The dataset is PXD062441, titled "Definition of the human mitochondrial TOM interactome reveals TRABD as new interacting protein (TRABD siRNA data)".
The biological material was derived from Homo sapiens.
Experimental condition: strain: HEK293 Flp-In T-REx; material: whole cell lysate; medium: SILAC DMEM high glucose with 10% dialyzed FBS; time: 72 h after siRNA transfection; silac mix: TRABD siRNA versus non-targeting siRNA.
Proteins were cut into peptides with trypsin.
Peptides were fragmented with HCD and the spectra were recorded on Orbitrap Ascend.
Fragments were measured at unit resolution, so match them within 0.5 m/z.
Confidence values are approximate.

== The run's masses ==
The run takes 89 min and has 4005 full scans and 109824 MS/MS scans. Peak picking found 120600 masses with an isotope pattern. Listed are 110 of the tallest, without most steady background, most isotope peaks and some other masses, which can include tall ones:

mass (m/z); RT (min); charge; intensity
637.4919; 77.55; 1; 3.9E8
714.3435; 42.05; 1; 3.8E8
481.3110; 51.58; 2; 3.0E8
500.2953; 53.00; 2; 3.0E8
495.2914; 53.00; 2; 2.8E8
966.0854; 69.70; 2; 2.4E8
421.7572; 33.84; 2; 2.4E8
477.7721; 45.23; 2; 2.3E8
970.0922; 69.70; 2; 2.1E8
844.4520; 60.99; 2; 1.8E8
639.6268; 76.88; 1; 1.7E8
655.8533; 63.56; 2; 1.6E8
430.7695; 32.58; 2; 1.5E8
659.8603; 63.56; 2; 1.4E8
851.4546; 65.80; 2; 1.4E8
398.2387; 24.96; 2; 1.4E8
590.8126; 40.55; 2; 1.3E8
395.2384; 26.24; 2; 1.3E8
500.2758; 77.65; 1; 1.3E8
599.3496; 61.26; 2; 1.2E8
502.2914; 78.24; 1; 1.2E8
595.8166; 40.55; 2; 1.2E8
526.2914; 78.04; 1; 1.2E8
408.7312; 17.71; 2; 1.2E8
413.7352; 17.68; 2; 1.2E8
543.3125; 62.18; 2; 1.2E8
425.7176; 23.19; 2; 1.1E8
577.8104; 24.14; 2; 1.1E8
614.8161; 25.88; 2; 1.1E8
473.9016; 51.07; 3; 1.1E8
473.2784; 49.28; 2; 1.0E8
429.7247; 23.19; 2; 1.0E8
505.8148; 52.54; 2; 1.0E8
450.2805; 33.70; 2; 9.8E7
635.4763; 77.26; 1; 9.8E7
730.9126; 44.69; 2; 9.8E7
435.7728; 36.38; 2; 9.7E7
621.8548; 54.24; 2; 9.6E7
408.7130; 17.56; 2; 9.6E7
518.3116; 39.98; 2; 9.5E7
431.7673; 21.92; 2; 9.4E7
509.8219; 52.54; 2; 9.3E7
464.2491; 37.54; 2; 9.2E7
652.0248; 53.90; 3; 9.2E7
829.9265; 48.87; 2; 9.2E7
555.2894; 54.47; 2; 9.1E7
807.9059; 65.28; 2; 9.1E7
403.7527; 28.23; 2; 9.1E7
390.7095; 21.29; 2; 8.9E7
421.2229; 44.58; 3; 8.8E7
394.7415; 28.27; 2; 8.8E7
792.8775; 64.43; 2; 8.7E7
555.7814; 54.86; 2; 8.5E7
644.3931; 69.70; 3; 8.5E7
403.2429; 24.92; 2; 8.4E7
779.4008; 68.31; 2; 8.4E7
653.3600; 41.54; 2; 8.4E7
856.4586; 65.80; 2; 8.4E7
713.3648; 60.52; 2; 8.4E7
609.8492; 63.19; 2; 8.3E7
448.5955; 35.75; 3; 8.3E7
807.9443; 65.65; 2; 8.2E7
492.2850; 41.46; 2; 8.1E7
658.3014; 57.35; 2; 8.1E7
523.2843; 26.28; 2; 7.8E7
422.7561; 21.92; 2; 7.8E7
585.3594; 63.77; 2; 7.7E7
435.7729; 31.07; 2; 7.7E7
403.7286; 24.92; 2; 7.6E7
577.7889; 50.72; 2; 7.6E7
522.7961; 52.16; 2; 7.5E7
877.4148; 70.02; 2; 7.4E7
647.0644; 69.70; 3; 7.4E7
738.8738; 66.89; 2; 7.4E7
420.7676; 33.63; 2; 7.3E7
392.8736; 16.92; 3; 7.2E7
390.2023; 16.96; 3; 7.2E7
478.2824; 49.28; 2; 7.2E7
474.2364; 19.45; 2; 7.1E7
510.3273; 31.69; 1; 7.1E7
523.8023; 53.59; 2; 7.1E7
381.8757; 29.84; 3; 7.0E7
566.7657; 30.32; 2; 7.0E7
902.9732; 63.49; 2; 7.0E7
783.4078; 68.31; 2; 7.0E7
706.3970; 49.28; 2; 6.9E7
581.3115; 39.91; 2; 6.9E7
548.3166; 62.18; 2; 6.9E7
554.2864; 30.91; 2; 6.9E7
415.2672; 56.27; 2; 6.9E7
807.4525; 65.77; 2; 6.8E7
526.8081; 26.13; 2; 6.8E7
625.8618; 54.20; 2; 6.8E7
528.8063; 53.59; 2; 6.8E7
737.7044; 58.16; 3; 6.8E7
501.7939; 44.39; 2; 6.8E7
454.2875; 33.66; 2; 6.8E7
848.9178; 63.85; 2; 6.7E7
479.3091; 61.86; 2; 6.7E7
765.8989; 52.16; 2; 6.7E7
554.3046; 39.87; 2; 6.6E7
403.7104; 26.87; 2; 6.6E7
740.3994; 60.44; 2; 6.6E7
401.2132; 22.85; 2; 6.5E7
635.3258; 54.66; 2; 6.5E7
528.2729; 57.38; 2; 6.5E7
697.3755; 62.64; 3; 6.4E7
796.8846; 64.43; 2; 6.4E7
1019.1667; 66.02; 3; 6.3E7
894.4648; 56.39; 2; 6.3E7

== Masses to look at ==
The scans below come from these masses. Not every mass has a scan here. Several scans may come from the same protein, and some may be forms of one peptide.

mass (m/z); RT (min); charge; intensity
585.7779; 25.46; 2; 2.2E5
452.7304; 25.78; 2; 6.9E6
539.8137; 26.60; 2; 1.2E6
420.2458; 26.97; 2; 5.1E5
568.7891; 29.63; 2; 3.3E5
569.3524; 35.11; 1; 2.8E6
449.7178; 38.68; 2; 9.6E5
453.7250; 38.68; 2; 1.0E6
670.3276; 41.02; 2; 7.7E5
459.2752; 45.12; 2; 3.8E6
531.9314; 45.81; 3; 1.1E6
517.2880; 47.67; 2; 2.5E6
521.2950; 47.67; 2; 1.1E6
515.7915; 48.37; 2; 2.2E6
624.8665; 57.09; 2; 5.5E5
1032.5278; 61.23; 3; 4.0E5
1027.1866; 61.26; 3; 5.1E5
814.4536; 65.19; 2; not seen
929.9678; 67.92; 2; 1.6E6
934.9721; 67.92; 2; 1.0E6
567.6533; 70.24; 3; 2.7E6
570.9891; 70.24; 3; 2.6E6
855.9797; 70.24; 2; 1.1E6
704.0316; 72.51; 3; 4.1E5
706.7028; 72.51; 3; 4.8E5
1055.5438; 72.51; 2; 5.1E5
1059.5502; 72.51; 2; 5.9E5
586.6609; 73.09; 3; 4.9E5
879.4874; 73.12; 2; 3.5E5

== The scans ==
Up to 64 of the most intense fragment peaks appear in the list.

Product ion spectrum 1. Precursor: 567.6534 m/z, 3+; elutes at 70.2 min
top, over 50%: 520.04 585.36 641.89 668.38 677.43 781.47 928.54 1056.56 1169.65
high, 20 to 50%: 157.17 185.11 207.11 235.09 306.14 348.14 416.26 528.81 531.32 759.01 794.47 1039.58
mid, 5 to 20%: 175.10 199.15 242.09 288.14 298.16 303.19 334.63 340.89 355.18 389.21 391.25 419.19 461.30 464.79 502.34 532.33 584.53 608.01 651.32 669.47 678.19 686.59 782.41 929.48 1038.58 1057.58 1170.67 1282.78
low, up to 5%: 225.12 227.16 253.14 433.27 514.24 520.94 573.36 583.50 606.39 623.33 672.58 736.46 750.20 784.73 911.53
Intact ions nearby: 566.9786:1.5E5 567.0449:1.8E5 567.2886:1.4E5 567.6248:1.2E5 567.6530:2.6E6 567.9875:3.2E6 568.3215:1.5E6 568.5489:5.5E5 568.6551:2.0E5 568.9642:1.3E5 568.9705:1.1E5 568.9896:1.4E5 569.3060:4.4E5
Explained peaks: 175.10 (y1), 288.14 (y2), 416.26 (y3), 531.32 (y4), 668.38 (y5), 334.63 (y5++), 781.47 (y6), 928.54 (y7), 464.79 (y7++), 1056.56 (y8), 528.81 (y8++), 1169.65 (y9), 585.36 (y9++), 1282.78 (y10), 641.89 (y10++), 677.43 (y11++), 759.01 (y12++), 794.47 (y13++), 185.11 (b2), 348.14 (b3), 419.19 (b4), 532.33 (b5), 1170.67 (b10), 651.32 (y5-NH3), 911.53 (y7-NH3), 1038.58 (y8-H2O), 1039.58 (y8-NH3), 157.17 (a2), 391.25 (a4 or y6++), 669.47 (y5 iso1), 782.41 (y6 iso1), 929.48 (y7 iso1), 1057.58 (y8 iso1)
Proposed peptides: {"LAYAIIQFLHDQLR": "99%"}
Source protein: Small glutamine-rich tetratricopeptide repeat-containing protein alpha (SGTA, O43765)

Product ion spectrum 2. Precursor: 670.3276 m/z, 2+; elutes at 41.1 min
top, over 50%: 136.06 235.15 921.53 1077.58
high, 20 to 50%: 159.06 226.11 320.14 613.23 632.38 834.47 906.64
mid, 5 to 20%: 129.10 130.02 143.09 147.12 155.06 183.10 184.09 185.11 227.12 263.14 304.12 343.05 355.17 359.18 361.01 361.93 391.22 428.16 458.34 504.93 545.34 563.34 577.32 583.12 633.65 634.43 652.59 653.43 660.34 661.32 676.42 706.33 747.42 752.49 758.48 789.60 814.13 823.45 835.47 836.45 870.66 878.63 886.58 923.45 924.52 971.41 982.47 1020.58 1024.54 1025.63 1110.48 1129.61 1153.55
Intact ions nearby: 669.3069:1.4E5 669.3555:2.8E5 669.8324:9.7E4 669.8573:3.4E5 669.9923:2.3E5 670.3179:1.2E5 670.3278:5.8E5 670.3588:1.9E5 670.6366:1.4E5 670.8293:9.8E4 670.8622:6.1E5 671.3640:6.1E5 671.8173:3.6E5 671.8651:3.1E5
Explained peaks: 185.11 (y1), 545.34 (y5), 632.38 (y6), 747.42 (y7), 834.47 (y8), 921.53 (y9), 1020.58 (y10), 1077.58 (y11), 263.14 (b2), 320.14 (b3), 235.15 (a2), 391.22 (a4), 923.45 (a10), 661.32 (parent-H2O++), 835.47 (y8 iso1)
Proposed peptides: {"YVGVSSDSVGGFR[Label:13C(6)15N(4)]": "99%"}
Source protein: Clathrin interactor 1 (CLINT1, Q14677)

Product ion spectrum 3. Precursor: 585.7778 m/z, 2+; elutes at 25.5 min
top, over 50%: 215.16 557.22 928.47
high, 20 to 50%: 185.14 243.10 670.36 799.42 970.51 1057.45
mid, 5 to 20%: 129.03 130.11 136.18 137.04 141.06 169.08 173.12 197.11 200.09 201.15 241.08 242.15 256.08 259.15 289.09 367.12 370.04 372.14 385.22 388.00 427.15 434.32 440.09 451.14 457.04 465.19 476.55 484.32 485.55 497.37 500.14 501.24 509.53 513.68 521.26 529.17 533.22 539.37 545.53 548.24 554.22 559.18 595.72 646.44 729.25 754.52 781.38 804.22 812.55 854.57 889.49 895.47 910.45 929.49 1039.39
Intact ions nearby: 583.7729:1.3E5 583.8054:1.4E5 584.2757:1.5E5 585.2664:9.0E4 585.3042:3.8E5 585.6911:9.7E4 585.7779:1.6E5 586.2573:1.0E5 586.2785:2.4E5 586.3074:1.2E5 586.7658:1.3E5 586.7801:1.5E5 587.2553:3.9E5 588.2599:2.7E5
Explained peaks: 185.14 (y1), 256.08 (y2), 385.22 (y3), 500.14 (y4), 557.22 (y5), 670.36 (y6), 799.42 (y7), 928.47 (y8), 1057.45 (y9), 529.17 (y9++), 243.10 (b2), 372.14 (b3), 501.24 (b4), 367.12 (y3-H2O), 781.38 (y7-H2O), 910.45 (y8-H2O), 1039.39 (y9-H2O), 215.16 (a2), 929.49 (y8 iso1)
Proposed peptides: {"IEEELGDEAR[Label:13C(6)15N(4)]": "99%"}
Source protein: Gamma-enolase (ENO2, P09104)

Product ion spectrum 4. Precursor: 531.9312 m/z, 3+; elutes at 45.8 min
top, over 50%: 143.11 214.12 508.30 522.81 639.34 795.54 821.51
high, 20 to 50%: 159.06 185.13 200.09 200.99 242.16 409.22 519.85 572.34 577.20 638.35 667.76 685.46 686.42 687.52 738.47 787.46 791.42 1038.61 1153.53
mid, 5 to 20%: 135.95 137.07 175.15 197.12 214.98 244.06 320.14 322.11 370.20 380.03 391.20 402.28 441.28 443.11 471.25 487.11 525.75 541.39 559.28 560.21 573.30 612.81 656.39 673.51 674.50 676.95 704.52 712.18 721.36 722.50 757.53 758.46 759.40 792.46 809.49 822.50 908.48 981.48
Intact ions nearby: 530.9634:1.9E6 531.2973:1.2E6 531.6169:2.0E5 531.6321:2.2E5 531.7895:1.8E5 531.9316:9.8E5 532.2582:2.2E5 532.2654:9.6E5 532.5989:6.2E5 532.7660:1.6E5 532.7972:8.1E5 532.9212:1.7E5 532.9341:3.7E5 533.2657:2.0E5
Explained peaks: 322.11 (y2), 409.22 (y3), 508.30 (y4), 639.34 (y5), 320.14 (y5++), 738.47 (y6), 795.54 (y7), 981.48 (y8), 1038.61 (y9), 519.85 (y9++), 577.20 (y10++), 721.36 (y6-NH3), 185.13 (y1 or b2), 391.20 (y3-H2O or b7-H2O++), 159.06 (imm. W)
Proposed peptides: {"LAQENGWGVMVSHR[Label:13C(6)15N(4)]": "99%"}
Source protein: Gamma-enolase (ENO2, P09104)

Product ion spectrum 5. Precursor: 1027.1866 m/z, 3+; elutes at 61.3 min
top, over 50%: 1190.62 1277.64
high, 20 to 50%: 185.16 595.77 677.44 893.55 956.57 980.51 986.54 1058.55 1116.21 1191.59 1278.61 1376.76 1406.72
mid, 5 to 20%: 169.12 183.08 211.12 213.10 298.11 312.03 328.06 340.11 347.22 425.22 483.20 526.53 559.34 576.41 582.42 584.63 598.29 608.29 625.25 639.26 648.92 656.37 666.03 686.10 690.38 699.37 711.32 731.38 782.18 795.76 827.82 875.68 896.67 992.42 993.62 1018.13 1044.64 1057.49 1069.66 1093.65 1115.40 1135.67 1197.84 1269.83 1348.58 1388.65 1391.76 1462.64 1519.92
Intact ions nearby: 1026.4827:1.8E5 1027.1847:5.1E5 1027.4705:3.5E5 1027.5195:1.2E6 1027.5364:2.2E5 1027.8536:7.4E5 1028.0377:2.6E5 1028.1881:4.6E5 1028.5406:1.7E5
Explained peaks: 347.22 (y3), 576.41 (y5), 677.44 (y6), 893.55 (y8), 980.51 (y9), 1093.65 (y10), 1190.62 (y11), 1277.64 (y12), 1406.72 (y13), 1519.92 (y14), 1135.67 (y21++), 1376.76 (y26++), 956.57 (y27+++), 213.10 (b2), 328.06 (b3), 425.22 (b4), 625.25 (b6), 598.29 (b12++), 648.92 (b13++), 699.37 (b14++), 559.34 (y5-NH3), 1269.83 (y24-H2O++), 690.38 (b14-H2O++), 185.16 (a2), 1191.59 (y11 iso1)
Proposed peptides: {"VIDPVTGKPC[Carbamidomethyl]AGTTYLESPLSSETTQLSK": "99%"}
Source protein: Small ribosomal subunit protein uS17m (MRPS17, Q9Y2R5)

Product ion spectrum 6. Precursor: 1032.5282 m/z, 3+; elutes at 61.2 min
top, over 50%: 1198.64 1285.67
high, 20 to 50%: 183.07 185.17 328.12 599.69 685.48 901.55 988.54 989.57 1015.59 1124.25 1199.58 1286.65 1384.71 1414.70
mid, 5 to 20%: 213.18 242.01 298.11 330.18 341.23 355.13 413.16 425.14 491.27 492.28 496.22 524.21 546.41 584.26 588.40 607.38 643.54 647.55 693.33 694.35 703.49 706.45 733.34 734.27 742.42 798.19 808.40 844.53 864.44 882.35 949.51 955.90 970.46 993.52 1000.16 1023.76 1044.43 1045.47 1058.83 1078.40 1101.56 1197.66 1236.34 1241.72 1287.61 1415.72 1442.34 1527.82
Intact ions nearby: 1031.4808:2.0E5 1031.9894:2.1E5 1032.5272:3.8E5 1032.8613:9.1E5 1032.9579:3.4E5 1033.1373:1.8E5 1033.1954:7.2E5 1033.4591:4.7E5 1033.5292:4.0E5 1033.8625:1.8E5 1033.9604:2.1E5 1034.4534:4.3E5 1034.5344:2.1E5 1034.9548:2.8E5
Relative to scan 5, the neutral mass is about 16.02 Da heavier. The peaks in common include that scan's b2, b3 and b4. Moved by the same mass, divided by the ion's charge: that scan's y26++ to 1384.71.
Explained peaks: 355.13 (y3), 584.26 (y5), 685.48 (y6), 901.55 (y8), 988.54 (y9), 1101.56 (y10), 1198.64 (y11), 1285.67 (y12), 643.54 (y12++), 1414.70 (y13), 1527.82 (y14), 1236.34 (y23++), 1384.71 (y26++), 1442.34 (y27++), 213.18 (b2), 328.12 (b3), 425.14 (b4), 524.21 (b5), 703.49 (b14++), 949.51 (b18++), 970.46 (y9-H2O), 607.38 (b6-H2O), 694.35 (b14-H2O++), 185.17 (a2), 242.01 (y2 or y4++), 989.57 (y9 iso1), 1199.58 (y11 iso1), 1415.72 (y13 iso1)
Proposed peptides: {"VIDPVTGK[Label:13C(6)15N(2)]PC[Carbamidomethyl]AGTTYLESPLSSETTQLSK[Label:13C(6)15N(2)]": "99%"}
Source protein: Small ribosomal subunit protein uS17m (MRPS17, Q9Y2R5)

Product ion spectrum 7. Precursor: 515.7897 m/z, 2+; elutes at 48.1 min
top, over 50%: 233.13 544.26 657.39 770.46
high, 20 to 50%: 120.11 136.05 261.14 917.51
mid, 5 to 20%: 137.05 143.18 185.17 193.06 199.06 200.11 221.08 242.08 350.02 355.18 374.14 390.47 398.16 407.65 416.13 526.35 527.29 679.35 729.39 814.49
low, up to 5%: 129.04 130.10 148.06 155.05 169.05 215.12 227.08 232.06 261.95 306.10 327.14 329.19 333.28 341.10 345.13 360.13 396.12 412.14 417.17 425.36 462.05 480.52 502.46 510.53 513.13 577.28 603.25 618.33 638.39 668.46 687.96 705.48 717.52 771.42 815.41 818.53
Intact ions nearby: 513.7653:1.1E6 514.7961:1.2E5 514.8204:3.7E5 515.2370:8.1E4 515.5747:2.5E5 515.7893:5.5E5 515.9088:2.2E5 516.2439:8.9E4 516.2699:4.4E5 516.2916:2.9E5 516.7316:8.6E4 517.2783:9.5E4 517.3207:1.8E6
Explained peaks: 185.17 (y1), 345.13 (y2), 416.13 (y3), 544.26 (y4), 657.39 (y5), 329.19 (y5++), 770.46 (y6), 917.51 (y7), 261.14 (b2), 374.14 (b3), 327.14 (y2-H2O), 398.16 (y3-H2O), 668.46 (b6-H2O), 233.13 (a2), 120.11 (imm. F), 417.17 (y3 iso1), 771.42 (y6 iso1)
Proposed peptides: {"LFIIQAC[Carbamidomethyl]R[Label:13C(6)15N(4)]": "95%", "IFIIQAC[Carbamidomethyl]R[Label:13C(6)15N(4)]": "5%"}
Leucine and isoleucine cannot be told apart here.
Source protein: Caspase-3 (CASP3, P42574) (or a close relative)

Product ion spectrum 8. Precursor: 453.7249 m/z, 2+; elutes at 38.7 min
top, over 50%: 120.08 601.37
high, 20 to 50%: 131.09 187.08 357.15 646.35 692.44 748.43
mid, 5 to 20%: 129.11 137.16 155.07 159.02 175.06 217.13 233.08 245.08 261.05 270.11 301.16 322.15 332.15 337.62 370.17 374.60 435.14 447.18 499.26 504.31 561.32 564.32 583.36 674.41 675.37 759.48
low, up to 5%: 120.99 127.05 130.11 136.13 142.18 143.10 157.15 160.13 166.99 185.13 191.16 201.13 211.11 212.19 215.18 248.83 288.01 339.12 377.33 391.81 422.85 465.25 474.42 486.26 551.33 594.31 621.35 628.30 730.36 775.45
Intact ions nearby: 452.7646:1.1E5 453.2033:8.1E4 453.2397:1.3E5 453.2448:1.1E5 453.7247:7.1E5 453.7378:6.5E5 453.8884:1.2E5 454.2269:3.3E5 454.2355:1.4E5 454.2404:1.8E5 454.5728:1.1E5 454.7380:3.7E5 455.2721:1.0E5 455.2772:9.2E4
Explained peaks: 270.11 (y2), 357.15 (y3), 504.31 (y4), 601.37 (y5), 301.16 (y5++), 748.43 (y6), 159.02 (b2), 137.16 (y1-H2O), 486.26 (y4-H2O), 583.36 (y5-H2O), 730.36 (y6-H2O), 131.09 (a2), 120.08 (imm. F)
Proposed peptides: {"SAFPFSDK[Label:13C(6)15N(2)]": "99%"}
Source protein: Clathrin interactor 1 (CLINT1, Q14677)

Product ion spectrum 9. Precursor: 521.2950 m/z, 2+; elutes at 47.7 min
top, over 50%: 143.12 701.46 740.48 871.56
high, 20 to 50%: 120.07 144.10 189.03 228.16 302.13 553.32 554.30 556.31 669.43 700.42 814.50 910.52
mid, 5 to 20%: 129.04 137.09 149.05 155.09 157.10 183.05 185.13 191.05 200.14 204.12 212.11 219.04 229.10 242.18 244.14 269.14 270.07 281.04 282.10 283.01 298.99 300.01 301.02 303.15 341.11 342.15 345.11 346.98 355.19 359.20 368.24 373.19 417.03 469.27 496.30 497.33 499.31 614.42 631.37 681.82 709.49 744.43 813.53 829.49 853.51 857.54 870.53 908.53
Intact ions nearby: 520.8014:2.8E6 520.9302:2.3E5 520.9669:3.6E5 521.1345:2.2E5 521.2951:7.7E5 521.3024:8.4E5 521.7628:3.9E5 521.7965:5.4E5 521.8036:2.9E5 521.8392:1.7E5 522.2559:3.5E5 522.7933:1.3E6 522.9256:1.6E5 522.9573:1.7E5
Explained peaks: 155.09 (y1), 269.14 (y2), 469.27 (y4), 556.31 (y5), 669.43 (y6), 740.48 (y7), 853.51 (y8), 910.52 (y9), 189.03 (b2), 302.13 (b3), 373.19 (b4), 137.09 (y1-H2O), 355.19 (b4-H2O), 345.11 (a4)
Proposed peptides: {"MGLALSSLNK[Label:13C(6)15N(2)]": "99%"}
Source protein: Small glutamine-rich tetratricopeptide repeat-containing protein alpha (SGTA, O43765)

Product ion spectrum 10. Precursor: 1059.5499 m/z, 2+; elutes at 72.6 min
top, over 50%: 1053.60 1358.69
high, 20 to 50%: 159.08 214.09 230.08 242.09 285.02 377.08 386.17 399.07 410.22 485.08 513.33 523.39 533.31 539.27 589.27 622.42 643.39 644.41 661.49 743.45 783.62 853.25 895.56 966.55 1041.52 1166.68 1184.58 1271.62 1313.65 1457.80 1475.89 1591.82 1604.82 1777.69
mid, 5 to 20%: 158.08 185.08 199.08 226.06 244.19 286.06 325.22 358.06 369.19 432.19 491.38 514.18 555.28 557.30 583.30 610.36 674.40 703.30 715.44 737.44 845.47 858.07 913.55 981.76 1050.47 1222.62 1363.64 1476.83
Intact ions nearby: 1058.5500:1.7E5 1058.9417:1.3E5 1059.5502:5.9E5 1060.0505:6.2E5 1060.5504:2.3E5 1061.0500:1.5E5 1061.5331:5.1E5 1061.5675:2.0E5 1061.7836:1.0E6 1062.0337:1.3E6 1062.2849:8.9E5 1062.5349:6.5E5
Explained peaks: 226.06 (y2), 410.22 (y4), 523.39 (y5), 622.42 (y6), 737.44 (y7), 895.56 (y9), 966.55 (y10), 1053.60 (y11), 1184.58 (y12), 1271.62 (y13), 1358.69 (y14), 1457.80 (y15), 1604.82 (y16), 285.02 (b3), 386.17 (b4), 661.49 (b6), 1166.68 (y12-H2O), 858.07 (y17-H2O++), 369.19 (b4-NH3), 643.39 (b6-H2O), 644.41 (b6-NH3), 743.45 (b7-NH3), 1363.64 (b14-H2O), 158.08 (a2), 1050.47 (parent-H2O++)
Proposed peptides: {"NAVTQFVSSMSASADVLALAK[Label:13C(6)15N(2)]": "99%"}
Source protein: Putative cytochrome b-c1 complex subunit Rieske-like protein 1 (UQCRFS1P1, P0C7P4) (or a close relative)

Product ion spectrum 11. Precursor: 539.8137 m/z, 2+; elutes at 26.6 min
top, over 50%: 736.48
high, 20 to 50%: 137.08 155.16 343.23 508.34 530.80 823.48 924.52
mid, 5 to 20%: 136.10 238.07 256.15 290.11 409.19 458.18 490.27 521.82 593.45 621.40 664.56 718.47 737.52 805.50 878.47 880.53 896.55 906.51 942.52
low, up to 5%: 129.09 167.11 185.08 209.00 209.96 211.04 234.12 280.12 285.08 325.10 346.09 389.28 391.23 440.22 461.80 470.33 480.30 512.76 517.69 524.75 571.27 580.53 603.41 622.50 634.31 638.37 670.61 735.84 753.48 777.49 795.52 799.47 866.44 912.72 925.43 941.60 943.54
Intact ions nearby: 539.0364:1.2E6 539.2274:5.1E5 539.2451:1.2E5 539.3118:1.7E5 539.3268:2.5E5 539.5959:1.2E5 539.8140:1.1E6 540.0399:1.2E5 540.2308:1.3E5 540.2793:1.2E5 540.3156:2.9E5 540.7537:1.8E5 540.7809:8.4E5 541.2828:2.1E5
Explained peaks: 155.16 (y1), 256.15 (y2), 343.23 (y3), 458.18 (y4), 571.27 (y5), 799.47 (y7), 280.12 (b2), 409.19 (b3), 508.34 (b4), 621.40 (b5), 736.48 (b6), 823.48 (b7), 924.52 (b8), 137.08 (y1-H2O), 440.22 (y4-H2O), 391.23 (b3-H2O), 490.27 (b4-H2O), 603.41 (b5-H2O), 718.47 (b6-H2O), 805.50 (b7-H2O), 906.51 (b8-H2O), 480.30 (a4), 593.45 (a5), 795.52 (a7), 896.55 (a8), 530.80 (parent-H2O++), 622.50 (b5 iso1), 737.52 (b6 iso1), 925.43 (b8 iso1)
Proposed peptides: {"R[Label:13C(6)15N(4)]LEVLDSTK[Label:13C(6)15N(2)]": "99%"}
Source protein: Putative cytochrome b-c1 complex subunit Rieske-like protein 1 (UQCRFS1P1, P0C7P4) (or a close relative)

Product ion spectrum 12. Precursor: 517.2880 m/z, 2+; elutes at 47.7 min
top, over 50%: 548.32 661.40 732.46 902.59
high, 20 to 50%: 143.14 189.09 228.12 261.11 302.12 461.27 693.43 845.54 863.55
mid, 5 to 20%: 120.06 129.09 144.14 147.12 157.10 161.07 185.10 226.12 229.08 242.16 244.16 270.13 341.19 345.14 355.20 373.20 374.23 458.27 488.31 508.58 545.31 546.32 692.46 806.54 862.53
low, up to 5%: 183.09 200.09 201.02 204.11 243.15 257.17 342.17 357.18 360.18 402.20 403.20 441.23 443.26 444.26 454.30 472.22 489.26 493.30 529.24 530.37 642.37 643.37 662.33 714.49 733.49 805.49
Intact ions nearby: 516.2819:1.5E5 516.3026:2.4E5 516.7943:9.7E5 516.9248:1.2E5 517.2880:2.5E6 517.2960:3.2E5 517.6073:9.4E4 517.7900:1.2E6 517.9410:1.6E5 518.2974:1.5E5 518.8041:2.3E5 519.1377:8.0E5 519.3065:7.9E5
Against scan 9, the neutral mass is about 8.01 Da lighter. Recurring here: that scan's b2, b3 and b4. Shifted by that mass: scan 9's y1 to 147.12, y2 to 261.11, y4 to 461.27, y5 to 548.32, y6 to 661.40.
Explained peaks: 147.12 (y1), 261.11 (y2), 374.23 (y3), 461.27 (y4), 548.32 (y5), 661.40 (y6), 732.46 (y7), 845.54 (y8), 902.59 (y9), 189.09 (b2), 302.12 (b3), 373.20 (b4), 129.09 (y1-H2O), 244.16 (y2-NH3), 357.18 (y3-NH3), 444.26 (y4-NH3), 714.49 (y7-H2O), 355.20 (b4-H2O), 642.37 (b7-H2O), 161.07 (a2), 345.14 (a4), 458.27 (a5), 545.31 (a6), 508.58 (parent-H2O++), 662.33 (y6 iso1), 733.49 (y7 iso1)
Proposed peptides: {"MGLALSSLNK": "99%"}
Source protein: Small glutamine-rich tetratricopeptide repeat-containing protein alpha (SGTA, O43765)

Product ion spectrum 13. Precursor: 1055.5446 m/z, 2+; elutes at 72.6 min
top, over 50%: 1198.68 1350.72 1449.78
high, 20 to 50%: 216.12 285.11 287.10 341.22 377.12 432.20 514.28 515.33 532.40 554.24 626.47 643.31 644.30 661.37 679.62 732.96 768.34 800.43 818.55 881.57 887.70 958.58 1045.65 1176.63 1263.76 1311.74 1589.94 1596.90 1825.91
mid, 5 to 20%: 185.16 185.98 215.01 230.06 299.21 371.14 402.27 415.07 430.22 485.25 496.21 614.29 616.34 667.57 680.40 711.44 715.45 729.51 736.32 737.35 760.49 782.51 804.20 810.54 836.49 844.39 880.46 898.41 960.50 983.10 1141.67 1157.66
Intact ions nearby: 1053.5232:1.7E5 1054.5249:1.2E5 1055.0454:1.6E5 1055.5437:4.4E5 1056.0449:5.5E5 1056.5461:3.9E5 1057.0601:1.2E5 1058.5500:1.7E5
Compared with scan 10, the neutral mass is about 8.01 Da lighter. The peaks in common include scan 10's b3 and b6. Moved by the same mass: that scan's y4 to 402.27, y5 to 515.33, y7 to 729.51, y9 to 887.70, y10 to 958.58.
Explained peaks: 402.27 (y4), 515.33 (y5), 729.51 (y7), 800.43 (y8), 887.70 (y9), 958.58 (y10), 1045.65 (y11), 1176.63 (y12), 1263.76 (y13), 1350.72 (y14), 1449.78 (y15), 1596.90 (y16), 1825.91 (y18), 285.11 (b3), 514.28 (b5), 661.37 (b6), 760.49 (b7), 711.44 (y7-H2O), 782.51 (y8-H2O), 496.21 (b5-H2O), 643.31 (b6-H2O), 644.30 (b6-NH3)
Proposed peptides: {"NAVTQFVSSMSASADVLALAK": "99%"}
Source protein: Putative cytochrome b-c1 complex subunit Rieske-like protein 1 (UQCRFS1P1, P0C7P4) (or a close relative)

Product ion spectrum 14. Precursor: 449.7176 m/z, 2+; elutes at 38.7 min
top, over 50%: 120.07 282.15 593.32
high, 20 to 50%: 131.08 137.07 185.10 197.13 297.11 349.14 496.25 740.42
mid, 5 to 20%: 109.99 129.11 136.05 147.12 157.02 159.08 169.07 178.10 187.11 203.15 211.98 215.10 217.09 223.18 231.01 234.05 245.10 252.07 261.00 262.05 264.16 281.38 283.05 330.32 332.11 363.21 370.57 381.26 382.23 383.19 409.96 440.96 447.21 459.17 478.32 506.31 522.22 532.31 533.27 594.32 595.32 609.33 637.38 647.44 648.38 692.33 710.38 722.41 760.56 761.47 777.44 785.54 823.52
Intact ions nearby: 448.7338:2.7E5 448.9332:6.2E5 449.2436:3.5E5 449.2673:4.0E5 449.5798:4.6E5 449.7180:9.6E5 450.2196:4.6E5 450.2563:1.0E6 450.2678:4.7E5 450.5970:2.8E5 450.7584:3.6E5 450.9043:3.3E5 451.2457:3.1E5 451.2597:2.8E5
Against scan 8, the neutral mass is about 8.01 Da lighter. Shared peaks include that scan's b2. Shifted by that mass, divided by the ion's charge: scan 8's y2 to 262.05, y3 to 349.14, y4 to 496.25, y5 to 593.32, y5++ to 297.11.
Explained peaks: 147.12 (y1), 262.05 (y2), 349.14 (y3), 496.25 (y4), 593.32 (y5), 297.11 (y5++), 740.42 (y6), 159.08 (b2), 637.38 (b6), 129.11 (y1-H2O), 245.10 (y2-NH3), 332.11 (y3-NH3), 478.32 (y4-H2O), 722.41 (y6-H2O), 532.31 (b5-H2O), 131.08 (a2), 609.33 (a6), 120.07 (imm. F), 594.32 (y5 iso1)
Proposed peptides: {"SAFPFSDK": "99%"}
Source protein: Clathrin interactor 1 (CLINT1, Q14677)

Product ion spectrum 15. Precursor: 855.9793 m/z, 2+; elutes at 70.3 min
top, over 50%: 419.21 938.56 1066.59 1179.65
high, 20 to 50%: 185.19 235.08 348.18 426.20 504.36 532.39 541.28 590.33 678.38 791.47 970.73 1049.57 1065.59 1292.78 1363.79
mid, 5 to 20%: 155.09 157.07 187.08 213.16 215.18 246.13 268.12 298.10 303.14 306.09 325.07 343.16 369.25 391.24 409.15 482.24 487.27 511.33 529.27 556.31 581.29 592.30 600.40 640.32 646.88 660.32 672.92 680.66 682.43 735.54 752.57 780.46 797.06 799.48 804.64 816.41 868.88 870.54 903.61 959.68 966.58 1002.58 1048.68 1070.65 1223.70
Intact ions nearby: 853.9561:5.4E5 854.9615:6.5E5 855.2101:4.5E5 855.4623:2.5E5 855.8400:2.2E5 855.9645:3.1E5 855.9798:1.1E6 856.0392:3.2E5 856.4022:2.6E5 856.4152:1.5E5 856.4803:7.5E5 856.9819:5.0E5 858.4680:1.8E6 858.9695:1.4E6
Against scan 1, this peptide measures about 10.01 Da heavier. The peaks in common include that scan's b3, b4 and b5. Moved by the same mass: scan 1's y2 to 298.10, y3 to 426.20, y4 to 541.28, y5 to 678.38, y6 to 791.47.
Explained peaks: 298.10 (y2), 426.20 (y3), 541.28 (y4), 678.38 (y5), 791.47 (y6), 938.56 (y7), 1066.59 (y8), 1179.65 (y9), 590.33 (y9++), 1292.78 (y10), 646.88 (y10++), 1363.79 (y11), 682.43 (y11++), 799.48 (y13++), 348.18 (b3), 419.21 (b4), 532.39 (b5), 660.32 (y5-H2O), 1049.57 (y8-NH3), 903.61 (b8-NH3), 157.07 (a2), 391.24 (a4), 504.36 (a5), 185.19 (y1 or b2)
Proposed peptides: {"LAYAIIQFLHDQLR[Label:13C(6)15N(4)]": "99%"}
Source protein: Small glutamine-rich tetratricopeptide repeat-containing protein alpha (SGTA, O43765)

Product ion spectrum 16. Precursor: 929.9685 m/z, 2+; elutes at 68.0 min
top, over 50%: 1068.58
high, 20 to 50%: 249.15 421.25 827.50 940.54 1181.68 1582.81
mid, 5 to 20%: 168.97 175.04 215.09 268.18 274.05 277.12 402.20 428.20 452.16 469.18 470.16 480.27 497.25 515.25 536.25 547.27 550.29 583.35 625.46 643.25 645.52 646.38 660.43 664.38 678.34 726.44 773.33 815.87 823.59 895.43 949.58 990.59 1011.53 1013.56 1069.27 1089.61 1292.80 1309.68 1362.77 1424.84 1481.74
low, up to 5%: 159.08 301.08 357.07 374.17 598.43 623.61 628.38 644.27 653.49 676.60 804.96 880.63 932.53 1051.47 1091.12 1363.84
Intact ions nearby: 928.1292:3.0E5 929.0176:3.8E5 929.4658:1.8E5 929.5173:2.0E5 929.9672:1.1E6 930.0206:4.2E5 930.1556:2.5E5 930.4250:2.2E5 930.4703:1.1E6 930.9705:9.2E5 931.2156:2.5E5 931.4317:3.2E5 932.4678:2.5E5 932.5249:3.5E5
Explained peaks: 175.04 (y1), 274.05 (y2), 421.25 (y3), 536.25 (y4), 664.38 (y5), 827.50 (y6), 940.54 (y7), 1011.53 (y8), 1068.58 (y9), 1181.68 (y10), 1309.68 (y11), 1424.84 (y12), 1481.74 (y13), 1582.81 (y14), 277.12 (b2), 550.29 (b5), 678.34 (b6), 1051.47 (y9-NH3), 660.43 (b6-H2O), 773.33 (b7-H2O), 249.15 (a2)
Proposed peptides: {"YITGDQLGALYQDFVR": "99%"}
Source protein: Gamma-enolase (ENO2, P09104)

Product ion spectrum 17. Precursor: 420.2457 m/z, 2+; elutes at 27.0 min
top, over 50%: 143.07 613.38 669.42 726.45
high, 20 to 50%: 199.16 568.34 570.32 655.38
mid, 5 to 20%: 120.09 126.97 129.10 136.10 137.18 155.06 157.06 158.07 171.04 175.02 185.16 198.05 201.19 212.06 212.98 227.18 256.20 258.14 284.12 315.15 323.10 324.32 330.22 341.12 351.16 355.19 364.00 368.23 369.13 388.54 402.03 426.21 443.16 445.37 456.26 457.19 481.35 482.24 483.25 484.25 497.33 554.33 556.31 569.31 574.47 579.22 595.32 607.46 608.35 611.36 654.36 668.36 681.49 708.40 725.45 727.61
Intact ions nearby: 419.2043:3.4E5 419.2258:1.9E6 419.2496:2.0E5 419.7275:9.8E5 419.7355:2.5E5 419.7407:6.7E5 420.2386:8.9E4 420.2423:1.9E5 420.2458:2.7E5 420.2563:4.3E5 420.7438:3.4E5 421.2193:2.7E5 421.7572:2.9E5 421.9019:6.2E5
Explained peaks: 185.16 (y1), 284.12 (y2), 355.19 (y3), 484.25 (y4), 613.38 (y5), 726.45 (y6), 364.00 (y6++), 227.18 (b2), 556.31 (b5), 655.38 (b6), 595.32 (y5-H2O), 708.40 (y6-H2O), 199.16 (a2), 727.61 (y6 iso1)
Proposed peptides: {"LLEEAVR[Label:13C(6)15N(4)]": "99%"}
Source protein: Lipolysis-stimulated lipoprotein receptor (LSR, Q86X29) (or a close relative)

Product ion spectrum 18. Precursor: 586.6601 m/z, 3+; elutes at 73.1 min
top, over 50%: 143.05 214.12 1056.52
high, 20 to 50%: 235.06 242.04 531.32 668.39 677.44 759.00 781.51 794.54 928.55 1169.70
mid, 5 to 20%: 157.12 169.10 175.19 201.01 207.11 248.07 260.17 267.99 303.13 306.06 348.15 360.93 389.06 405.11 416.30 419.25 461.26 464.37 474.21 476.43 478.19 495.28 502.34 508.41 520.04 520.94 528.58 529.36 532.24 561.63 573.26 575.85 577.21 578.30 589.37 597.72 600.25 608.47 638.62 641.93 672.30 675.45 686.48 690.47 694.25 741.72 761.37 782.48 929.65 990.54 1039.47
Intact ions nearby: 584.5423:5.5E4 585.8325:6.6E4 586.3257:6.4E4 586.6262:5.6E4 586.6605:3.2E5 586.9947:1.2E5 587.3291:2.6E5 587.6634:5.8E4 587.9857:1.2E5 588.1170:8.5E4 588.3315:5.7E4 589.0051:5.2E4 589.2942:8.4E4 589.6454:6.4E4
Relative to scan 1, this peptide measures about 57.02 Da heavier. Recurring here: scan 1's y6, y7, y8, y9, y10++, y11++, y12++ and y13++. Moved by the same mass: scan 1's b3 to 405.11, b4 to 476.43, b5 to 589.37.
Explained peaks: 175.19 (y1), 416.30 (y3), 531.32 (y4), 668.39 (y5), 781.51 (y6), 928.55 (y7), 1056.52 (y8), 1169.70 (y9), 641.93 (y10++), 677.44 (y11++), 759.00 (y12++), 794.54 (y13++), 405.11 (b3), 476.43 (b4), 589.37 (b5), 157.12 (y1-H2O), 520.04 (y8-H2O++), 143.05 (a1), 214.12 (a2), 532.24 (y4 iso1), 782.48 (y6 iso1), 929.65 (y7 iso1)
Proposed peptides: {"[Carbamidomethyl]-LAYAIIQFLHDQLR": "85%"}
Source protein: Small glutamine-rich tetratricopeptide repeat-containing protein alpha (SGTA, O43765)

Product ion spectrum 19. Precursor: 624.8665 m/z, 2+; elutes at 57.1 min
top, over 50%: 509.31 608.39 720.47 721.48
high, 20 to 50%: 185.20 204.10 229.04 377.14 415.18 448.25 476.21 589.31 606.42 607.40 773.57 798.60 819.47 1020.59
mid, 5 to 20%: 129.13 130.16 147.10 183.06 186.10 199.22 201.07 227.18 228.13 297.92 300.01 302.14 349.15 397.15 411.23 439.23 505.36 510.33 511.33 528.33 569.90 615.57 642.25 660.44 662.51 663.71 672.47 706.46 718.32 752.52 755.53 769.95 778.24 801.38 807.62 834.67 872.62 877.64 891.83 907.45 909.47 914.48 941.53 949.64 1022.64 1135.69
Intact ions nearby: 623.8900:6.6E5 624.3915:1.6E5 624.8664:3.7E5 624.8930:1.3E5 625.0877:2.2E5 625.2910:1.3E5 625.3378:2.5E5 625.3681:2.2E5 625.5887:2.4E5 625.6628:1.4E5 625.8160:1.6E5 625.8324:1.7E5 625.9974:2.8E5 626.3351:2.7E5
Explained peaks: 509.31 (y5), 608.39 (y6), 721.48 (y7), 834.67 (y8), 949.64 (y9), 1020.59 (y10), 1135.69 (y11), 229.04 (b2), 300.01 (b3), 415.18 (b4), 528.33 (b5), 397.15 (b4-H2O), 819.47 (b8-H2O), 201.07 (a2)
Proposed peptides: {"LDADLLVPASVK[Label:13C(6)15N(2)]": "99%"}
Source protein: PH-interacting protein (PHIP, Q8WWQ0)

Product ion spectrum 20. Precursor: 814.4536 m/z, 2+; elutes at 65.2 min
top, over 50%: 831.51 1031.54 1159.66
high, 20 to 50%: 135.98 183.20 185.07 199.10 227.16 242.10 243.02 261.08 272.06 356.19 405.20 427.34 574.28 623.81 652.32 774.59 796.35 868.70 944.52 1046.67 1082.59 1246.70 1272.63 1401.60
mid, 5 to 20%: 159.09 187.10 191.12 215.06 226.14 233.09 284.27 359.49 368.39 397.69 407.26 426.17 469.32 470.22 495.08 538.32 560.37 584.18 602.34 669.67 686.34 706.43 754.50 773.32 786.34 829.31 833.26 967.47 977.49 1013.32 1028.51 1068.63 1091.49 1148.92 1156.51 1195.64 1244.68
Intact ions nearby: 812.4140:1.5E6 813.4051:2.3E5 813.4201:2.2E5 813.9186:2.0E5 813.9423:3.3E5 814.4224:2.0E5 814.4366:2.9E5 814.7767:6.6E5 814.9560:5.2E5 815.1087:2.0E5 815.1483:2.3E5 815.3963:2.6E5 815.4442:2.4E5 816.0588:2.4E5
Explained peaks: 185.07 (y1), 774.59 (y6), 831.51 (y7), 944.52 (y8), 1031.54 (y9), 1159.66 (y10), 1272.63 (y11), 1401.60 (y12), 227.16 (b2), 356.19 (b3), 469.32 (b4), 427.34 (y3-H2O), 199.10 (a2)
Proposed peptides: {"LLELQSIGTNNFLR[Label:13C(6)15N(4)]": "99%"}
Source protein: Mitochondrial proton/calcium exchanger protein (LETM1, O95202)

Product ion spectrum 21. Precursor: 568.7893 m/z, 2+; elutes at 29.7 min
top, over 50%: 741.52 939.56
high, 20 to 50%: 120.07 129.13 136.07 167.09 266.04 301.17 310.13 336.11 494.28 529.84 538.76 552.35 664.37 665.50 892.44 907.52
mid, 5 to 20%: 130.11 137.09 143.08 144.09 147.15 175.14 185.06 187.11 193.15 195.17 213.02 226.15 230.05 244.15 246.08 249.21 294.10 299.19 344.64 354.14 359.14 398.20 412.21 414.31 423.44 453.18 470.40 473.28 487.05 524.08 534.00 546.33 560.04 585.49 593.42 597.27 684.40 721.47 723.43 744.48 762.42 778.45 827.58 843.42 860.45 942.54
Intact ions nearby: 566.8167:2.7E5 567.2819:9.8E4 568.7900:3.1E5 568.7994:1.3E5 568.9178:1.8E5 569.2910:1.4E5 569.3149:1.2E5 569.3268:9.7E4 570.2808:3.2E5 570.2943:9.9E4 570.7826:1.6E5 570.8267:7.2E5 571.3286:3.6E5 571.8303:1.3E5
Explained peaks: 147.15 (y1), 310.13 (y2), 473.28 (y3), 843.42 (y7), 942.54 (y8), 294.10 (b2), 494.28 (b4), 593.42 (b5), 664.37 (b6), 129.13 (y1-H2O), 167.09 (a1), 560.04 (parent-H2O++), 136.07 (imm. Y), 665.50 (b6 iso1)
Proposed peptides: {"H[Carbamidomethyl]VEAVAYYK": "45%", "[Carbamidomethyl]-HVEAVAYYK": "45%"}
The fragments leave the site open.
Source protein: Small glutamine-rich tetratricopeptide repeat-containing protein alpha (SGTA, O43765)

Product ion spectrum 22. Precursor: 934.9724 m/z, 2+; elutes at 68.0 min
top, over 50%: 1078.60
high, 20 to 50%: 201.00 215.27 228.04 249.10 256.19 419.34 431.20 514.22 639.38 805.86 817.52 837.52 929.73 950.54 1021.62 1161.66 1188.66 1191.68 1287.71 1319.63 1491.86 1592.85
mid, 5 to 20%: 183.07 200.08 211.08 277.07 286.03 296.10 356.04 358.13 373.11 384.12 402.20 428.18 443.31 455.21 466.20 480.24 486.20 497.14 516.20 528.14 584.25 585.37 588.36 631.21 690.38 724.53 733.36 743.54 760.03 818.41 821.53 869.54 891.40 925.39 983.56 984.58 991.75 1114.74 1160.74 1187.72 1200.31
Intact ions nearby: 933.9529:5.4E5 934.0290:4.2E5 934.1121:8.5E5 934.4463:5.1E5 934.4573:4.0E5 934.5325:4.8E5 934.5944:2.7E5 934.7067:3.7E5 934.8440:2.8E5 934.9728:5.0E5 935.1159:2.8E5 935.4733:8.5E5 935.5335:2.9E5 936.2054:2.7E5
Compared with scan 16, the neutral mass is about 10.01 Da heavier. Recurring here: that scan's b2. Shifted by that mass: that scan's y3 to 431.20, y6 to 837.52, y7 to 950.54, y8 to 1021.62, y9 to 1078.60.
Explained peaks: 431.20 (y3), 837.52 (y6), 950.54 (y7), 1021.62 (y8), 1078.60 (y9), 1191.68 (y10), 1319.63 (y11), 1491.86 (y13), 1592.85 (y14), 277.07 (b2), 249.10 (a2)
Proposed peptides: {"YITGDQLGALYQDFVR[Label:13C(6)15N(4)]": "99%"}
Source protein: Gamma-enolase (ENO2, P09104)

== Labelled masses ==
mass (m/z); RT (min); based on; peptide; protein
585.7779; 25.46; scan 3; IEEELGDEAR[Label:13C(6)15N(4)]; ENO2
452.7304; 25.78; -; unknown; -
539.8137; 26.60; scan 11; R[Label:13C(6)15N(4)]LEVLDSTK[Label:13C(6)15N(2)]; UQCRFS1P1 (or a close relative)
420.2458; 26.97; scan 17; LLEEAVR[Label:13C(6)15N(4)]; LSR (or a close relative)
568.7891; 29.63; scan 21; H[Carbamidomethyl]VEAVAYYK (site uncertain); SGTA
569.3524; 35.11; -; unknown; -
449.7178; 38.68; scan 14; SAFPFSDK; CLINT1
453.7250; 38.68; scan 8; SAFPFSDK[Label:13C(6)15N(2)]; CLINT1
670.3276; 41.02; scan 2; YVGVSSDSVGGFR[Label:13C(6)15N(4)]; CLINT1
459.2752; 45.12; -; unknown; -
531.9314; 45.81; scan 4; LAQENGWGVMVSHR[Label:13C(6)15N(4)]; ENO2
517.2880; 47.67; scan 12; MGLALSSLNK; SGTA
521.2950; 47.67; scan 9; MGLALSSLNK[Label:13C(6)15N(2)]; SGTA
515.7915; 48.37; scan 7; LFIIQAC[Carbamidomethyl]R[Label:13C(6)15N(4)]; CASP3 (or a close relative)
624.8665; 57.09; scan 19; LDADLLVPASVK[Label:13C(6)15N(2)]; PHIP
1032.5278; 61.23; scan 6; VIDPVTGK[Label:13C(6)15N(2)]PC[Carbamidomethyl]AGTTYLESPLSSETTQLSK[Label:13C(6)15N(2)]; MRPS17
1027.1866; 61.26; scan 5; VIDPVTGKPC[Carbamidomethyl]AGTTYLESPLSSETTQLSK; MRPS17
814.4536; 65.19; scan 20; LLELQSIGTNNFLR[Label:13C(6)15N(4)]; LETM1
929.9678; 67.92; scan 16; YITGDQLGALYQDFVR; ENO2
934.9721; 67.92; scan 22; YITGDQLGALYQDFVR[Label:13C(6)15N(4)]; ENO2
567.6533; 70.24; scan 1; LAYAIIQFLHDQLR; SGTA
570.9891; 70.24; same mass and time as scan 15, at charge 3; LAYAIIQFLHDQLR[Label:13C(6)15N(4)]; SGTA
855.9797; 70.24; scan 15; LAYAIIQFLHDQLR[Label:13C(6)15N(4)]; SGTA
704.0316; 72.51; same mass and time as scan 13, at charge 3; NAVTQFVSSMSASADVLALAK; UQCRFS1P1 (or a close relative)
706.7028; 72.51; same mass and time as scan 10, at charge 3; NAVTQFVSSMSASADVLALAK[Label:13C(6)15N(2)]; UQCRFS1P1 (or a close relative)
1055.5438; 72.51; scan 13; NAVTQFVSSMSASADVLALAK; UQCRFS1P1 (or a close relative)
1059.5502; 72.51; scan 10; NAVTQFVSSMSASADVLALAK[Label:13C(6)15N(2)]; UQCRFS1P1 (or a close relative)
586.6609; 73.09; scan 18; [Carbamidomethyl]-LAYAIIQFLHDQLR; SGTA
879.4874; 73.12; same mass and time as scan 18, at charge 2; [Carbamidomethyl]-LAYAIIQFLHDQLR; SGTA

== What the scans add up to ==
- Scans 1, 9, 12, 15, 18 and 21: 3 peptides of Small glutamine-rich tetratricopeptide repeat-containing protein alpha (SGTA, O43765). These scans cover residues 7-20 and 165-183 of its 313 residues.
- Scans 2, 8 and 14: 2 peptides of Clathrin interactor 1 (CLINT1, Q14677). These scans cover residues 159-171 and 193-200 of its 625 residues.
- Scans 3, 4, 16 and 22: 3 peptides of Gamma-enolase (ENO2, P09104). These scans cover residues 270-285, 359-372 and 413-422 of its 434 residues.
- Scans 10, 11 and 13: 2 peptides of Putative cytochrome b-c1 complex subunit Rieske-like protein 1 (UQCRFS1P1, P0C7P4). These scans cover residues 102-110 and 140-160 of its 283 residues. Each could also come from a close relative.